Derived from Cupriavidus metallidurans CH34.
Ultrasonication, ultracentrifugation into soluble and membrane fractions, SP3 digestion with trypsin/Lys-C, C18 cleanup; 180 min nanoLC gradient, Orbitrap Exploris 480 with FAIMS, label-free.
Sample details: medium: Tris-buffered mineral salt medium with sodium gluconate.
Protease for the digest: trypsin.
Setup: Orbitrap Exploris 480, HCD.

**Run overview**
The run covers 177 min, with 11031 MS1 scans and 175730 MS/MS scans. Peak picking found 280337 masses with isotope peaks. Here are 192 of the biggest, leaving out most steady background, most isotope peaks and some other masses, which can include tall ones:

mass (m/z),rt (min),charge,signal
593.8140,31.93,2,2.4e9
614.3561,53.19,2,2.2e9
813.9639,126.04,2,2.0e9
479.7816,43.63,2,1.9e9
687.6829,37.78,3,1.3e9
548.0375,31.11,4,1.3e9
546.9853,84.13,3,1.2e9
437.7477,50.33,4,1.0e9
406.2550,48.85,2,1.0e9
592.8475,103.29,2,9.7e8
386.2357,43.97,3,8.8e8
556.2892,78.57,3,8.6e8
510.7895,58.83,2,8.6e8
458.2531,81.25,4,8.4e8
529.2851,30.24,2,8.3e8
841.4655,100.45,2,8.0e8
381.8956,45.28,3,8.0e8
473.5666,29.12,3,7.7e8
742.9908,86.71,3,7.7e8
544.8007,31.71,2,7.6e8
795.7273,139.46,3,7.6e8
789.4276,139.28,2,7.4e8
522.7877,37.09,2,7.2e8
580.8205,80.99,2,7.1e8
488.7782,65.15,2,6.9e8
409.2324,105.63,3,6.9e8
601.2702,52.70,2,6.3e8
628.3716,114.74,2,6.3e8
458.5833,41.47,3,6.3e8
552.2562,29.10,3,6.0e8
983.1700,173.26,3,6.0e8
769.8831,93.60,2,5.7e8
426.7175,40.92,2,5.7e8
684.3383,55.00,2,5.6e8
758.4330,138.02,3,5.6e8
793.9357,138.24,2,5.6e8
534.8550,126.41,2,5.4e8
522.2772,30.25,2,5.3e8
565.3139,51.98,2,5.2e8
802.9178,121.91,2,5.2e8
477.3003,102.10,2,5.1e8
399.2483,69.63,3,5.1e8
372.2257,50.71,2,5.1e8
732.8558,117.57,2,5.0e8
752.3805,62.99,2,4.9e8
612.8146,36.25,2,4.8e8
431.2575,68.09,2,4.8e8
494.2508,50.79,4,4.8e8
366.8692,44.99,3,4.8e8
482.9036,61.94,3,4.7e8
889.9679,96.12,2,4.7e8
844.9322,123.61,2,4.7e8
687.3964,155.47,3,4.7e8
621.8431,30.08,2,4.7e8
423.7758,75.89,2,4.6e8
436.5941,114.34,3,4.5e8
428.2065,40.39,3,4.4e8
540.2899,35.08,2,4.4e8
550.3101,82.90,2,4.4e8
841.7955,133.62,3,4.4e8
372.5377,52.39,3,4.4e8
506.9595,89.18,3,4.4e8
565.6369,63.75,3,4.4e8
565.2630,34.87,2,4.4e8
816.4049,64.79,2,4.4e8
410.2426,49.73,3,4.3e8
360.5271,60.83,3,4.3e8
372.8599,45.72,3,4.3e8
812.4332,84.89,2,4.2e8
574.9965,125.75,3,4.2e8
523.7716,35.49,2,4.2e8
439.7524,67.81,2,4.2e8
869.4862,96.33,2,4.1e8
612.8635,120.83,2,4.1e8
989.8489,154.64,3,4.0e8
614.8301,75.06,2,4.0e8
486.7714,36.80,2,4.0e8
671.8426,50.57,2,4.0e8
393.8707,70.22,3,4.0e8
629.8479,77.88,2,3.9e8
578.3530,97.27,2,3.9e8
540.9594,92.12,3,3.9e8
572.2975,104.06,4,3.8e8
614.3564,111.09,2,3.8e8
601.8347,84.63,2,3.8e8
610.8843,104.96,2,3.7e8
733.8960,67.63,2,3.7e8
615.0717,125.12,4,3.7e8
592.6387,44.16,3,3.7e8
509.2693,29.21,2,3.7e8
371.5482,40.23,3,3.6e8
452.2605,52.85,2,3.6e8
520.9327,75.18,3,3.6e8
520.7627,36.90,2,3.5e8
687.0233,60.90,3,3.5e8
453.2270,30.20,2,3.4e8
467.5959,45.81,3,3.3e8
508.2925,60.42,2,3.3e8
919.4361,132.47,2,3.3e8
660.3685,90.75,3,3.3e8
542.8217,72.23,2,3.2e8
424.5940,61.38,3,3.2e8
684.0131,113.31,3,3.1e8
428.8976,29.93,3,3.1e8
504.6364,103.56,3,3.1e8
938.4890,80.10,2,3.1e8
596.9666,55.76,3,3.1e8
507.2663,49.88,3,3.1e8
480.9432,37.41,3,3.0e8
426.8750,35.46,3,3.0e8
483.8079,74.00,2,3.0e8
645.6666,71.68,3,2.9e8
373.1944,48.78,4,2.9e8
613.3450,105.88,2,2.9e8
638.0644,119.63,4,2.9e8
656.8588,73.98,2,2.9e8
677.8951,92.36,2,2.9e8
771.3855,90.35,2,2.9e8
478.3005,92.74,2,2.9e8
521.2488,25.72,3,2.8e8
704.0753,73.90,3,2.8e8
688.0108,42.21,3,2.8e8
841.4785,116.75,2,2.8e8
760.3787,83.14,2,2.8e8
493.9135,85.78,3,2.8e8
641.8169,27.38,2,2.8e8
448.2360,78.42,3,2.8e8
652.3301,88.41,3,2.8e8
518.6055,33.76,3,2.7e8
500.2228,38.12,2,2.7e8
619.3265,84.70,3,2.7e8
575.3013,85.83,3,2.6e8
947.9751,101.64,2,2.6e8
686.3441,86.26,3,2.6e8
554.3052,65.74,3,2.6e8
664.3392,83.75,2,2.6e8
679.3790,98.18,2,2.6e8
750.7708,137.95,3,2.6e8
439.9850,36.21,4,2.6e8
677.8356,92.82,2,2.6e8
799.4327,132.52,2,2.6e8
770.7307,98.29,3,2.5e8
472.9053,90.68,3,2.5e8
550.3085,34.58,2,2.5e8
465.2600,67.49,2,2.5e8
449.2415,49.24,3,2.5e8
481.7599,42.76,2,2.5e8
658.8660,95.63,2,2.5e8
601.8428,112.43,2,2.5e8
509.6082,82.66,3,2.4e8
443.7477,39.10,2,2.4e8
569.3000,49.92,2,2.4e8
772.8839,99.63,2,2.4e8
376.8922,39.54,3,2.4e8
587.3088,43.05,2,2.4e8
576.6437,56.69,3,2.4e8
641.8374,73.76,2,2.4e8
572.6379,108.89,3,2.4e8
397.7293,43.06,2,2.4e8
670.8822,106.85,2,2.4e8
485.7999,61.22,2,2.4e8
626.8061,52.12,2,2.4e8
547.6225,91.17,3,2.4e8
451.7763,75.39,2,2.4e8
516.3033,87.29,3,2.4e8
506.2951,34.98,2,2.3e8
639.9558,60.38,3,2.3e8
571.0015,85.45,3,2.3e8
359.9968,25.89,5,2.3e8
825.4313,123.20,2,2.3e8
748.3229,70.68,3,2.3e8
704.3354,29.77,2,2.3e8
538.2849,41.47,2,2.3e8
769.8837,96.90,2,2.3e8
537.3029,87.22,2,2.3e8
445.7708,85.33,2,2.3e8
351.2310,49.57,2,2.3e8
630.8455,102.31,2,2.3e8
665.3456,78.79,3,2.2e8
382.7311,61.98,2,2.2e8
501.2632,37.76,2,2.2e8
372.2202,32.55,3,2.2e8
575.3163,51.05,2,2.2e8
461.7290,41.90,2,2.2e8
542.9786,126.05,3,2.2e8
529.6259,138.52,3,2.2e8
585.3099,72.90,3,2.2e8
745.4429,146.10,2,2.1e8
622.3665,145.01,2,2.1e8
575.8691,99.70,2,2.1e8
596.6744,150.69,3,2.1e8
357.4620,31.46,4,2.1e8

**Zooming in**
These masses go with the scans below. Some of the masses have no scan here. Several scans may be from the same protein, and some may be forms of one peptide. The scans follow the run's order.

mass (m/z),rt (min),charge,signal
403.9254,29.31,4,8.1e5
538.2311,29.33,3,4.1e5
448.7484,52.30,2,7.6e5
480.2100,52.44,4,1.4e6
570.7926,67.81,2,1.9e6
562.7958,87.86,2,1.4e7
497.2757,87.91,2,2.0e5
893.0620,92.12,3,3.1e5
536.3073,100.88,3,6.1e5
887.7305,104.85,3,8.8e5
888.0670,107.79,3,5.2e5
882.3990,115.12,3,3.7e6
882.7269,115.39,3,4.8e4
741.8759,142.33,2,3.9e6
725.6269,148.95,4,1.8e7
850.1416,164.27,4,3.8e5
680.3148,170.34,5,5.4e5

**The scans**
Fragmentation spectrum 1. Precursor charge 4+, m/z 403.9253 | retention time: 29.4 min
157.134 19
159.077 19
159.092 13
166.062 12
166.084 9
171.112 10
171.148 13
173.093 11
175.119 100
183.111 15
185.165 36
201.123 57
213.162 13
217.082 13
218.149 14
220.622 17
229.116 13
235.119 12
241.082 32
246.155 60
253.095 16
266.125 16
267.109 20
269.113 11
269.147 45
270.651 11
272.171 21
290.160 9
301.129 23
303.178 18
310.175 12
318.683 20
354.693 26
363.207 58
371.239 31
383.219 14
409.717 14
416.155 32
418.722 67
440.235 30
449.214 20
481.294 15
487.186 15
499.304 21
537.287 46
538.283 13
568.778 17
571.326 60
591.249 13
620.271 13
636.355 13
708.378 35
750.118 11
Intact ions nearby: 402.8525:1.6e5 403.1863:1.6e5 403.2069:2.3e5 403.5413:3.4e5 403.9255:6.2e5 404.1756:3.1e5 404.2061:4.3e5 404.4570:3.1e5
Identified fragments: y1 (175.119), y4 (537.287), y4^2 (269.147), b3 (416.155), y3 (440.235), b2 (301.129), y2 (303.178), y3^2 (220.622)
Ranked matches: {"YHDAMDIDDPHQR": "99%"}

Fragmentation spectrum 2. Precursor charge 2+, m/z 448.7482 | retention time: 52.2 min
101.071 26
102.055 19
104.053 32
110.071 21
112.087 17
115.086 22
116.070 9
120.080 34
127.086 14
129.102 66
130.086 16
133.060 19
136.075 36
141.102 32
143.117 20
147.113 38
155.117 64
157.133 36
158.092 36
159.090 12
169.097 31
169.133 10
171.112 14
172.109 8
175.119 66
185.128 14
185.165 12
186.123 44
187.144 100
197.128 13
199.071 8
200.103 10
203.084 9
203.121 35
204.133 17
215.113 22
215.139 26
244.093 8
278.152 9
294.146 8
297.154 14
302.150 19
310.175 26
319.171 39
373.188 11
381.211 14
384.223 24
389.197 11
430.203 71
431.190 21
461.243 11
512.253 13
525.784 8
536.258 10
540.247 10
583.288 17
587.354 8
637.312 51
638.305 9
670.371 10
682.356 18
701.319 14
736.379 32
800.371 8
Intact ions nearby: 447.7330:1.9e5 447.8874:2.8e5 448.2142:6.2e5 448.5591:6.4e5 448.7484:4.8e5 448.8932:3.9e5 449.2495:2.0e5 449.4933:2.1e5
Identified fragments: a2 (187.144), y1-18 (129.102), y1 (147.113), immonium Y (136.075), immonium M (104.053), b2 (215.139), y2 (310.175), internal-VAM (302.150), y6 (682.356), y5 (583.288), y1-17 (130.086), y3 (381.211), b2-18 (197.128), y4 (512.253), internal-VAMA (373.188)
Ranked matches: {"TLVAMAYK": "99%"}

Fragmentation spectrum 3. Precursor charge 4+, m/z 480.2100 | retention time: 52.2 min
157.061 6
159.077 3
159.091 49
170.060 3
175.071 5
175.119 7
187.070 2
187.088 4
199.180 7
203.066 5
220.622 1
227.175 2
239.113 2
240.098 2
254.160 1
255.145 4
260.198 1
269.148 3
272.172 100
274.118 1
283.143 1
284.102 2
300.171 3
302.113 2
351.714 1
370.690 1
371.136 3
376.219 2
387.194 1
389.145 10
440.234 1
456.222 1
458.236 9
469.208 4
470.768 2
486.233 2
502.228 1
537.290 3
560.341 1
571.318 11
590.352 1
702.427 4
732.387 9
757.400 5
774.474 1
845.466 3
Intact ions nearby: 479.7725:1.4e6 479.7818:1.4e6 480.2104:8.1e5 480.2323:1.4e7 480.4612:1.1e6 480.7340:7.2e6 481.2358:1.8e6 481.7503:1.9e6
Against scan 1, this peptide measures about 305.14 Da heavier. Recurring here: scan 1's y1, y3, y3^2, y4 and y4^2.
Identified fragments: y1 (175.119), b4 (469.208), y4^2 (269.148), y4 (537.290), b2 (159.077), y3 (440.234), y3^2 (220.622)
Ranked matches: {"SAFYHDAMDIDDPHQR": "55%"}

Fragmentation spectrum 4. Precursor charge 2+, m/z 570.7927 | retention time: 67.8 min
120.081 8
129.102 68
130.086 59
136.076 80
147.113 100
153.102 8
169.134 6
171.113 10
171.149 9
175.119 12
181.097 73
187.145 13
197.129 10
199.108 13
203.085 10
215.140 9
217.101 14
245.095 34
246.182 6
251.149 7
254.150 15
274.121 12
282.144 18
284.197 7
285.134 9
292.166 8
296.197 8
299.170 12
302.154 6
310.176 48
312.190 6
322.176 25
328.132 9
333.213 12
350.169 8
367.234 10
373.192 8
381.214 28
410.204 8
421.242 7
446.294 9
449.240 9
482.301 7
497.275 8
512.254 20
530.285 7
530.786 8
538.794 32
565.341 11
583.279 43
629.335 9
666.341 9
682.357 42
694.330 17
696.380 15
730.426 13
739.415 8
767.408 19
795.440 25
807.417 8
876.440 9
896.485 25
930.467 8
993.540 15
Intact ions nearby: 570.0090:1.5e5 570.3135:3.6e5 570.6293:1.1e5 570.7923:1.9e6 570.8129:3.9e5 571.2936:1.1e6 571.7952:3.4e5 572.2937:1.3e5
Compared with scan 2, the neutral mass is about 244.09 Da heavier. Recurring here: that scan's y1, y2, y3, y4 and y6.
Identified fragments: y1 (147.113), immonium Y (136.076), b2-64 (181.097), y1-18 (129.102), y1-17 (130.086), y2 (310.176), y6 (682.357), b2 (245.095), prec-64^2 (538.794), y3 (381.214), y7 (795.440), y8 (896.485), y4 (512.254), b8-64 (767.408), b3-64 (282.144), y9 (993.540), a2 (217.101), internal-TL-28 (187.145), internal-PT (199.108), internal-AMA (274.121), internal-TL-18 (197.129), internal-AM (203.085), internal-VA (171.113), internal-TL (215.140), b3-18 (328.132), b6 (629.335), internal-VAMA (373.192), y9^2 (497.275), y2-18 (292.166), internal-LVA (284.197), internal-VAM (302.154), internal-PTL (312.190)
Ranked matches: {"M[Oxidation]PTLVAMAYK": "99%"}

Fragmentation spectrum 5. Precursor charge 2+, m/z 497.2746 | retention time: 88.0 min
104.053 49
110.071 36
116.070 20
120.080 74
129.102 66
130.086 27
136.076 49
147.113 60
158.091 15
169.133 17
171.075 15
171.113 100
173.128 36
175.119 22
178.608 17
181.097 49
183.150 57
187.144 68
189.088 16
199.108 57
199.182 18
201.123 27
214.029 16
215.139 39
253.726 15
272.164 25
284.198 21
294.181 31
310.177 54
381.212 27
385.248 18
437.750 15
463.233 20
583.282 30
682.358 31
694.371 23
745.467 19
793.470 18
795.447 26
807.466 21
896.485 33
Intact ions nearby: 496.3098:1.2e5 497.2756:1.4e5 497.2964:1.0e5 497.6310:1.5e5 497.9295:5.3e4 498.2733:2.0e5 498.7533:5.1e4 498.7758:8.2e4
Against scan 2, this peptide measures about 97.05 Da heavier. Recurring here: scan 2's y1, y2, y3, y5 and y6.
Identified fragments: a2 (171.113), internal-TL-28 (187.144), y1-18 (129.102), y1 (147.113), b2 (199.108), y2 (310.177), immonium Y (136.076), b2-18 (181.097), immonium M (104.053), internal-TL (215.139), y8 (896.485), b3-18 (294.181), y6 (682.358), y5 (583.282), y3 (381.212), y1-17 (130.086), y7 (795.447), a3 (284.198)
Ranked matches: {"PTLVAMAYK": "99%"}

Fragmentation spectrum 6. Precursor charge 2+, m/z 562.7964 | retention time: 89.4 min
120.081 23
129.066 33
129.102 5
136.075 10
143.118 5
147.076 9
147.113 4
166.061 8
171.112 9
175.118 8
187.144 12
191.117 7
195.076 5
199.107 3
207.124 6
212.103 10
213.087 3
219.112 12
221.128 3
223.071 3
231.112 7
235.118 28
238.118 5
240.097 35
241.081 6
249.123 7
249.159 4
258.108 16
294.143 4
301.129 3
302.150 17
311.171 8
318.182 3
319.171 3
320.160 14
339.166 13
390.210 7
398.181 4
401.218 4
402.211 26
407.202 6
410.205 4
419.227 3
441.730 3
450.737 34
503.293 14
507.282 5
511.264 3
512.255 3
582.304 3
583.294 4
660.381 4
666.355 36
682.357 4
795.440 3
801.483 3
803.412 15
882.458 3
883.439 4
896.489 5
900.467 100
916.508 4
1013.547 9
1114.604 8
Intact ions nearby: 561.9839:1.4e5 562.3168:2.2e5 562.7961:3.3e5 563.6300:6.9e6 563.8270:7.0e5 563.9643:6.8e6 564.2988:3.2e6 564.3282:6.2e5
Compared with scan 4, this peptide measures about 15.99 Da lighter. Shared peaks include that scan's y1, y4, y6, y7 and y8.
Identified fragments: a3 (302.150), immonium Y (136.075), y8 (896.489), y1-18 (129.102), y1 (147.113), y5 (583.294), y6 (682.357), y4 (512.255), y7 (795.440)
Ranked matches: {"MPTLVAMAYK": "90%"}
Probably mixed in: EQVAFTIPHYIAGSR [z=3] - y1 (175.118), b2 (258.108), y3 (319.171), y4 (390.210), y5 (503.293), y6 (666.355), y7 (803.412), y8 (900.467), y9 (1013.547), y10 (1114.604)

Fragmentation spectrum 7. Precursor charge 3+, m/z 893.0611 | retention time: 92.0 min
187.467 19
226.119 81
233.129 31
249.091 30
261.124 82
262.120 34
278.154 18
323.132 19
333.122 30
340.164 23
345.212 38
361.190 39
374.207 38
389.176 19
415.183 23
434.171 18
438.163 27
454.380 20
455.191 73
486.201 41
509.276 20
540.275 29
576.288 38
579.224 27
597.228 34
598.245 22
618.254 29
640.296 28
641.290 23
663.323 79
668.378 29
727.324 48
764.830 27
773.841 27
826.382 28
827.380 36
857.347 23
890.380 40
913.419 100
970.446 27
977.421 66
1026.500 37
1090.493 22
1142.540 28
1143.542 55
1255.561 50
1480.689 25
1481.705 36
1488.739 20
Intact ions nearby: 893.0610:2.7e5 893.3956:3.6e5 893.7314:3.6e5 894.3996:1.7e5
Identified fragments: y8-64 (913.419), y6-64 (663.323), y8 (977.421), y6 (727.324), y7 (890.380), y5-64 (576.288), y9-64 (1026.500), y13-64 13C (1481.705), b5 (597.228), y7-64 (826.382), y5 (640.296), b8 (970.446), b5-18 (579.224), y13-64 (1480.689), b7 (857.347), y9 (1090.493)
Ranked matches: {"YTM[Oxidation]GQPYIYPQNDLSYSGNFM[Oxidation]R": "90%"}

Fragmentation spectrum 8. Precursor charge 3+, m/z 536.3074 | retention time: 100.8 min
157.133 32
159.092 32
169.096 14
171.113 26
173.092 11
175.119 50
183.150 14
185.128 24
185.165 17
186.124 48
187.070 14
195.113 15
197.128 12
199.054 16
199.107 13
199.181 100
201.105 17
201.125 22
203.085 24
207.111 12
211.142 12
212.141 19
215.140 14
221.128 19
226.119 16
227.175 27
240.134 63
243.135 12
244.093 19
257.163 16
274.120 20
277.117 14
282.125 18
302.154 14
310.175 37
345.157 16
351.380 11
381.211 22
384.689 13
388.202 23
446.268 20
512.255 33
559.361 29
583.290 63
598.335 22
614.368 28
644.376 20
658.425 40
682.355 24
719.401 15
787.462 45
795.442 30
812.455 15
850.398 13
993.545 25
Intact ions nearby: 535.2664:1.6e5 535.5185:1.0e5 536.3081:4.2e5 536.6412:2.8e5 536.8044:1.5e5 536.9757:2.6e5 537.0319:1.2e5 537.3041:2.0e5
Against scan 6, the neutral mass is about 482.32 Da heavier. Recurring here: scan 6's y4, y5, y6 and y7.
Identified fragments: a2 (199.181), y5 (583.290), y2 (310.175), y4 (512.255), y7 (795.442), b5 (614.368), b2 (227.175), y9 (993.545), y6 (682.355), internal-AK[Carbamidomethyl]M (388.202), y3 (381.211), internal-AMA (274.120), b7 (812.455), internal-VAM (302.154)
Ranked matches: {"LIAK[Carbamidomethyl]MPTLVAMAYK": "60%", "[Carbamidomethyl]-LIAKMPTLVAMAYK": "5%"}
The site of the modification is ambiguous.

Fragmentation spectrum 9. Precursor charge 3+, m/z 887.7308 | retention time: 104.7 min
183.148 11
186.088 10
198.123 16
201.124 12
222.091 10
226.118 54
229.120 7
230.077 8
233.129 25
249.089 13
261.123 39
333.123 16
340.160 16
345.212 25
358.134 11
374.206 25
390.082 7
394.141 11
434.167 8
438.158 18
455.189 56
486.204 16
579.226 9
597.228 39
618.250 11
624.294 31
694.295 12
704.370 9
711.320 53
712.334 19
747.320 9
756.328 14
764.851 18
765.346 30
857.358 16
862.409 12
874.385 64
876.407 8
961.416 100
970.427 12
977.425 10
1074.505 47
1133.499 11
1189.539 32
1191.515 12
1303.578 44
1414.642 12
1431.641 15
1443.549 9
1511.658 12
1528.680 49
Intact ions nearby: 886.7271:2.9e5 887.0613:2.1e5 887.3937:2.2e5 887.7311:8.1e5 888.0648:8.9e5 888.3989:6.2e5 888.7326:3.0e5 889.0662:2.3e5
Against scan 7, this peptide measures about 15.99 Da lighter. The peaks in common include that scan's b5, b7 and b8. Shifted by that mass: that scan's y5 to 624.294, y6 to 711.320, y7 to 874.385, y8 to 961.416, y9 to 1074.505.
Identified fragments: y8 (961.416), y7 (874.385), internal-PQND (455.189), internal-QP (226.118), y6 (711.320), y13 (1528.680), y9 (1074.505), y11 (1303.578), internal-PY (261.123), b5 (597.228), y10 (1189.539), y5 (624.294), y13^2 13C (765.346), internal-PYI (374.206), internal-PY-28 (233.129), y13^2 (764.851), internal-QP-28 (198.123), internal-M[Oxidation]GQ (333.123), internal-PQN (340.160), b7 (857.358), y12 (1431.641), y13-17^2 (756.328), internal-TM[Oxidation] (249.089), b6 (694.295), y13-17 (1511.658), b8 (970.427), internal-LS (201.124), internal-QND (358.134), b3-18 (394.141), b9 (1133.499), internal-GQ (186.088), b5-18 (579.226), internal-ND (230.077), internal-DL (229.120)
Ranked matches: {"YTM[Oxidation]GQPYIYPQNDLSYSGNFMR": "99%"}

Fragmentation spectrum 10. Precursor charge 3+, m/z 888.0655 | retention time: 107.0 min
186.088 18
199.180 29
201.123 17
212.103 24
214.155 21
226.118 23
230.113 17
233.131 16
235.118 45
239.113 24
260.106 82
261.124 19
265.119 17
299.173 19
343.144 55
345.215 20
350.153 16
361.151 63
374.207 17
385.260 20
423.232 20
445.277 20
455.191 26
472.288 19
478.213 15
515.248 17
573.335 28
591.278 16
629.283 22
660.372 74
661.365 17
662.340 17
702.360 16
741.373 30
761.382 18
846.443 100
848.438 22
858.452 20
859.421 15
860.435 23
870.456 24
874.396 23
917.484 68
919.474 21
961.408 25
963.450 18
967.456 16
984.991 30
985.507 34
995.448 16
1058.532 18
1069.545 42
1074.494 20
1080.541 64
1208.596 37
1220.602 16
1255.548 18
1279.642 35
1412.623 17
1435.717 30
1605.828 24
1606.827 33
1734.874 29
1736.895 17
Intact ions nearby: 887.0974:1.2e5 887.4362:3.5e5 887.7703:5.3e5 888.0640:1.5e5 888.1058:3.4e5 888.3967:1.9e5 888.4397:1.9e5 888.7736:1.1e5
Identified fragments: y8 (961.408), y7 (874.396), y9 (1074.494), b2 (265.119)
Ranked matches: {"YTM[Oxidation]GQPYIYPQNDLSYSGNFMR isolated at M+1": "50%"}

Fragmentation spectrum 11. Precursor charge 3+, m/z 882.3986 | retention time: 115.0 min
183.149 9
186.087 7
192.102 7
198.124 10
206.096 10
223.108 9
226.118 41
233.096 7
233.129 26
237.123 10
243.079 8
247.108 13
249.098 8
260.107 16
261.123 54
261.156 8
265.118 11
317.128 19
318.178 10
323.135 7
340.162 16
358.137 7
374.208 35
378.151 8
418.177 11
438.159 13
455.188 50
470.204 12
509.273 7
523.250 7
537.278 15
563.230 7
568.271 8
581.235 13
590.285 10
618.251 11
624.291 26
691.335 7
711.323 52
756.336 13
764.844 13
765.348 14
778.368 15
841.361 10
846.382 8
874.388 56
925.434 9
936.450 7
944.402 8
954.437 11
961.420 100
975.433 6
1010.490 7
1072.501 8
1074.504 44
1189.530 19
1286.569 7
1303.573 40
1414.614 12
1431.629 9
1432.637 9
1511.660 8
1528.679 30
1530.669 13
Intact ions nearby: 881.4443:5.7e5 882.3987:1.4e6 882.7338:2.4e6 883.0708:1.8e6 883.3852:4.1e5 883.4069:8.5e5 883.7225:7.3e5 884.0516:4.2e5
Compared with scan 9, this peptide measures about 16.00 Da lighter. Shared peaks include that scan's y7, y8, y9, y10, y11, y12, y13 and y13^2. Shifted by that mass: scan 9's b5 to 581.235, b7 to 841.361, b8 to 954.437.
Identified fragments: y8 (961.420), y7 (874.388), internal-PY (261.123), y6 (711.323), internal-PQND (455.188), y9 (1074.504), internal-QP (226.118), y11 (1303.573), internal-PYI (374.208), y13 (1528.679), internal-PY-28 (233.129), y5 (624.291), internal-MGQ (317.128), y10 (1189.530), internal-PQN (340.162), y13^2 13C (765.348), b5 (581.235), b2-18 (247.108), y13-17^2 (756.336), y13^2 (764.844), y12-17 (1414.614), b8 (954.437), b2 (265.118), internal-TMGQ (418.177), b7 (841.361), internal-QP-28 (198.124), a2 (237.123), y12 13C (1432.637), y12 (1431.629), b3-18 (378.151), y14^2 (846.382), y13-17 (1511.660), internal-PQNDL (568.271), b5-18 (563.230), internal-TM (233.096), internal-QND (358.137), internal-GQ (186.087)
Ranked matches: {"YTMGQPYIYPQNDLSYSGNFMR": "99%"}

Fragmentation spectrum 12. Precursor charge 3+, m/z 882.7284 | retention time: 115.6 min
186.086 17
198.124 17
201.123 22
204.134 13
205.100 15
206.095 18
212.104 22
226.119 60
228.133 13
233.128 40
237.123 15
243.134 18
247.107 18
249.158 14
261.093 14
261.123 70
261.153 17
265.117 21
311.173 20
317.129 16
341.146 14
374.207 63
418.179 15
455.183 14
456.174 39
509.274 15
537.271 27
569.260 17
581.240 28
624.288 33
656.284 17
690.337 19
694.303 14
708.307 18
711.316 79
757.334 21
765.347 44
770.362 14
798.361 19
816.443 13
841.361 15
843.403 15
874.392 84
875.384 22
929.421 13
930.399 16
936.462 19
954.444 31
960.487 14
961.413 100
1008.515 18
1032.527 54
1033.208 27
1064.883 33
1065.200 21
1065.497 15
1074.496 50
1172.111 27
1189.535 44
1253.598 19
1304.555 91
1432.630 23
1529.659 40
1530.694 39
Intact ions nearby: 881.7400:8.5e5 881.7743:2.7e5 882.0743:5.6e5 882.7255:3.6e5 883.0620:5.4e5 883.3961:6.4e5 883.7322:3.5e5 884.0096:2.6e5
Relative to scan 11, this peptide measures about 0.99 Da heavier. Shared peaks include that scan's b7, b8, y5, y6, y7, y8, y9 and y10. Shifted by that mass, divided by the ion's charge: that scan's y11 to 1304.555, y12 to 1432.630, y13 to 1529.659, y13^2 to 765.347.
Identified fragments: y8 (961.413), y11 (1304.555), y7 (874.392), y6 (711.316), internal-PY (261.123), internal-PYI (374.207), internal-QP (226.119), y9 (1074.496), y13^2 (765.347), y10 (1189.535), internal-PY-28 (233.128), y13 (1529.659), internal-PQN[Deamidated]D (456.174), y5 (624.288), b8 (954.444), b5 (581.240), internal-PYIY (537.271), y12 (1432.630), internal-LS (201.123), b2 (265.117), b2-18 (247.107), y12-17^2 (708.307), internal-QP-28 (198.124), internal-PQN[Deamidated]DL (569.260), internal-GQ (186.086), internal-PQN[Deamidated]DLS (656.284), internal-MGQ (317.129), a2 (237.123), b7 (841.361), y6-17 (694.303), internal-PQN[Deamidated] (341.146)
Ranked matches: {"YTMGQPYIYPQN[Deamidated]DLSYSGNFMR": "98%"}

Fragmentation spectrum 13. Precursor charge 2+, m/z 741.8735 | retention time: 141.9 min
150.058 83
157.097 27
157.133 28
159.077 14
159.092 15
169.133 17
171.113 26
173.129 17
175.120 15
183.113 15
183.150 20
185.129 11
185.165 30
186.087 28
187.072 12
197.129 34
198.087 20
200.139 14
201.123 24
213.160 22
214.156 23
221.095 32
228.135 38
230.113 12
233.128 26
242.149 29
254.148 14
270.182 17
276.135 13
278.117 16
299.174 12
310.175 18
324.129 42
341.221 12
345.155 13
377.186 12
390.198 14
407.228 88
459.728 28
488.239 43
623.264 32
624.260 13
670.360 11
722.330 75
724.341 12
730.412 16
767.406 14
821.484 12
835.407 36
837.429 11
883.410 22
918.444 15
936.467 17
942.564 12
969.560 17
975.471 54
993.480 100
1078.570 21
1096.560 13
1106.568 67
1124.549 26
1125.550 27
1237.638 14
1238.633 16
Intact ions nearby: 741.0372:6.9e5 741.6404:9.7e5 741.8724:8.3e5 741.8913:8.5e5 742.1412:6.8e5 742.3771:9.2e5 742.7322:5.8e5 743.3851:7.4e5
Identified fragments: b10 (993.480), y1 (150.058), b7 (722.330), b11 (1106.568), b10-18 (975.471), b10-18^2 (488.239), b3 (324.129), internal-VGA (228.135), b8 (835.407), b6 (623.264), y2 (221.095), internal-VL-28 (185.165), b9-18^2 (459.728), internal-VG (157.097), internal-AV (171.113), internal-VL (213.160), a11 (1078.570), internal-GLV (270.182), b9 (936.467), y3 (278.117), b9-18 (918.444), a2 (159.077), internal-LVGA (341.221), y4 (377.186), b2 (187.072)
Ranked matches: {"DAHPMAVLTGLVGAM": "99%"}

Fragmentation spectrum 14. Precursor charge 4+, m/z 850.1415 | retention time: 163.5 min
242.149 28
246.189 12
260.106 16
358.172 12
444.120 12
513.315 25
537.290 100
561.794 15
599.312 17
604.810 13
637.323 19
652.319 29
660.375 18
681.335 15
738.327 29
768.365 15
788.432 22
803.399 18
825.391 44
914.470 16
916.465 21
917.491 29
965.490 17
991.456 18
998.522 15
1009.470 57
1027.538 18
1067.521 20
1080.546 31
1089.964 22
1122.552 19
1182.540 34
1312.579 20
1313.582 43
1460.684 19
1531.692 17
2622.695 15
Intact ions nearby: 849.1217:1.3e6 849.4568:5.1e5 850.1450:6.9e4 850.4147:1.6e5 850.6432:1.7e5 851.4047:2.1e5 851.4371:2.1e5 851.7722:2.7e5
Identified fragments: y4 (537.290), b10 (1009.470), b7 (738.327), y5 (652.319), y11 (1312.579), b11 (1122.552), b10-18 (991.456), internal-GAM (260.106), b11^2 (561.794)
Ranked matches: {"DAHPM[Oxidation]AVLTGLVGAMSAFYHDAMDIDDPHQR": "60%"}

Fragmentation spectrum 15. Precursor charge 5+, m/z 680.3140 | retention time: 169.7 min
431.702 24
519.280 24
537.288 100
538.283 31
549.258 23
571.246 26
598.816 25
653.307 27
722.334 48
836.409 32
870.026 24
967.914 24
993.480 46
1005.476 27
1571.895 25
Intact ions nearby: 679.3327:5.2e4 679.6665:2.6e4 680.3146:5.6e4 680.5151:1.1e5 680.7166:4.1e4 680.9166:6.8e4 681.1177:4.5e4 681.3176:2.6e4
Identified fragments: y4 (537.288), b7 (722.334), b10 (993.480), y4-18 (519.280)
Ranked matches: {"DAHPMAVLTGLVGAMSAFYHDAM[Oxidation]DIDDPHQR": "35%", "DAHPMAVLTGLVGAM[Oxidation]SAFYHDAMDIDDPHQR": "25%"}
The site of the modification is ambiguous.

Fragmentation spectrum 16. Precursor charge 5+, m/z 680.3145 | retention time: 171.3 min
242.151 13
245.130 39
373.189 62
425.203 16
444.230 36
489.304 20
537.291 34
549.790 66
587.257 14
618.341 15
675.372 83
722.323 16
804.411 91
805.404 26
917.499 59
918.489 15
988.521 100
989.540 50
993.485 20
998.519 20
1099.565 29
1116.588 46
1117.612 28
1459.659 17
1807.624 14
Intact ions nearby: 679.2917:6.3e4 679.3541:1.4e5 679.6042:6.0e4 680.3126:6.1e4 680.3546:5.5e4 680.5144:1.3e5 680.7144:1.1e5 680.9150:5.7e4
Identified fragments: y4 (537.291), b10 (993.485), b7 (722.323)
Ranked matches: {"DAHPMAVLTGLVGAMSAFYHDAM[Oxidation]DIDDPHQR": "40%", "DAHPMAVLTGLVGAM[Oxidation]SAFYHDAMDIDDPHQR": "20%"}
The site of the modification is ambiguous.

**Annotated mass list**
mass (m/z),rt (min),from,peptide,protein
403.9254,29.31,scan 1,YHDAMDIDDPHQR,gltA
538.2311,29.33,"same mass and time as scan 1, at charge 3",YHDAMDIDDPHQR,gltA
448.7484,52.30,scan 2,TLVAMAYK,gltA
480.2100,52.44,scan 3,SAFYHDAMDIDDPHQR (uncertain),"gltA, if the peptide is right"
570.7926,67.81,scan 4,M[Oxidation]PTLVAMAYK,gltA
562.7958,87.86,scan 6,MPTLVAMAYK,gltA
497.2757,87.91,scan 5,PTLVAMAYK,gltA
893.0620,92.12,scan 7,YTM[Oxidation]GQPYIYPQNDLSYSGNFM[Oxidation]R,gltA
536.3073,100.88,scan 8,LIAK[Carbamidomethyl]MPTLVAMAYK (uncertain),"gltA, if the peptide is right"
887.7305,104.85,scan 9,YTM[Oxidation]GQPYIYPQNDLSYSGNFMR,gltA
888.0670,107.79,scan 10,YTM[Oxidation]GQPYIYPQNDLSYSGNFMR isolated at M+1 (uncertain),"gltA, if the peptide is right"
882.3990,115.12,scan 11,YTMGQPYIYPQNDLSYSGNFMR,gltA
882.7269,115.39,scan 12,YTMGQPYIYPQN[Deamidated]DLSYSGNFMR,gltA
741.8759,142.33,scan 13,DAHPMAVLTGLVGAM,gltA
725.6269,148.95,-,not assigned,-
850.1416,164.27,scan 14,DAHPM[Oxidation]AVLTGLVGAMSAFYHDAMDIDDPHQR (uncertain),"gltA, if the peptide is right"
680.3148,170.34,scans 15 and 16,DAHPMAVLTGLVGAMSAFYHDAM[Oxidation]DIDDPHQR (only a guess),"gltA, if the peptide is right"

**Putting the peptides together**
- Scans 1, 2, 4, 5, 6, 7, 9, 11, 12 and 13: 6 peptides of Citrate synthase (gltA, Q1LKG8). These scans cover residues 132-146, 150-162 and 173-204 of its 433 residues. Scans 3, 8, 10, 14, 15 and 16 may belong here too.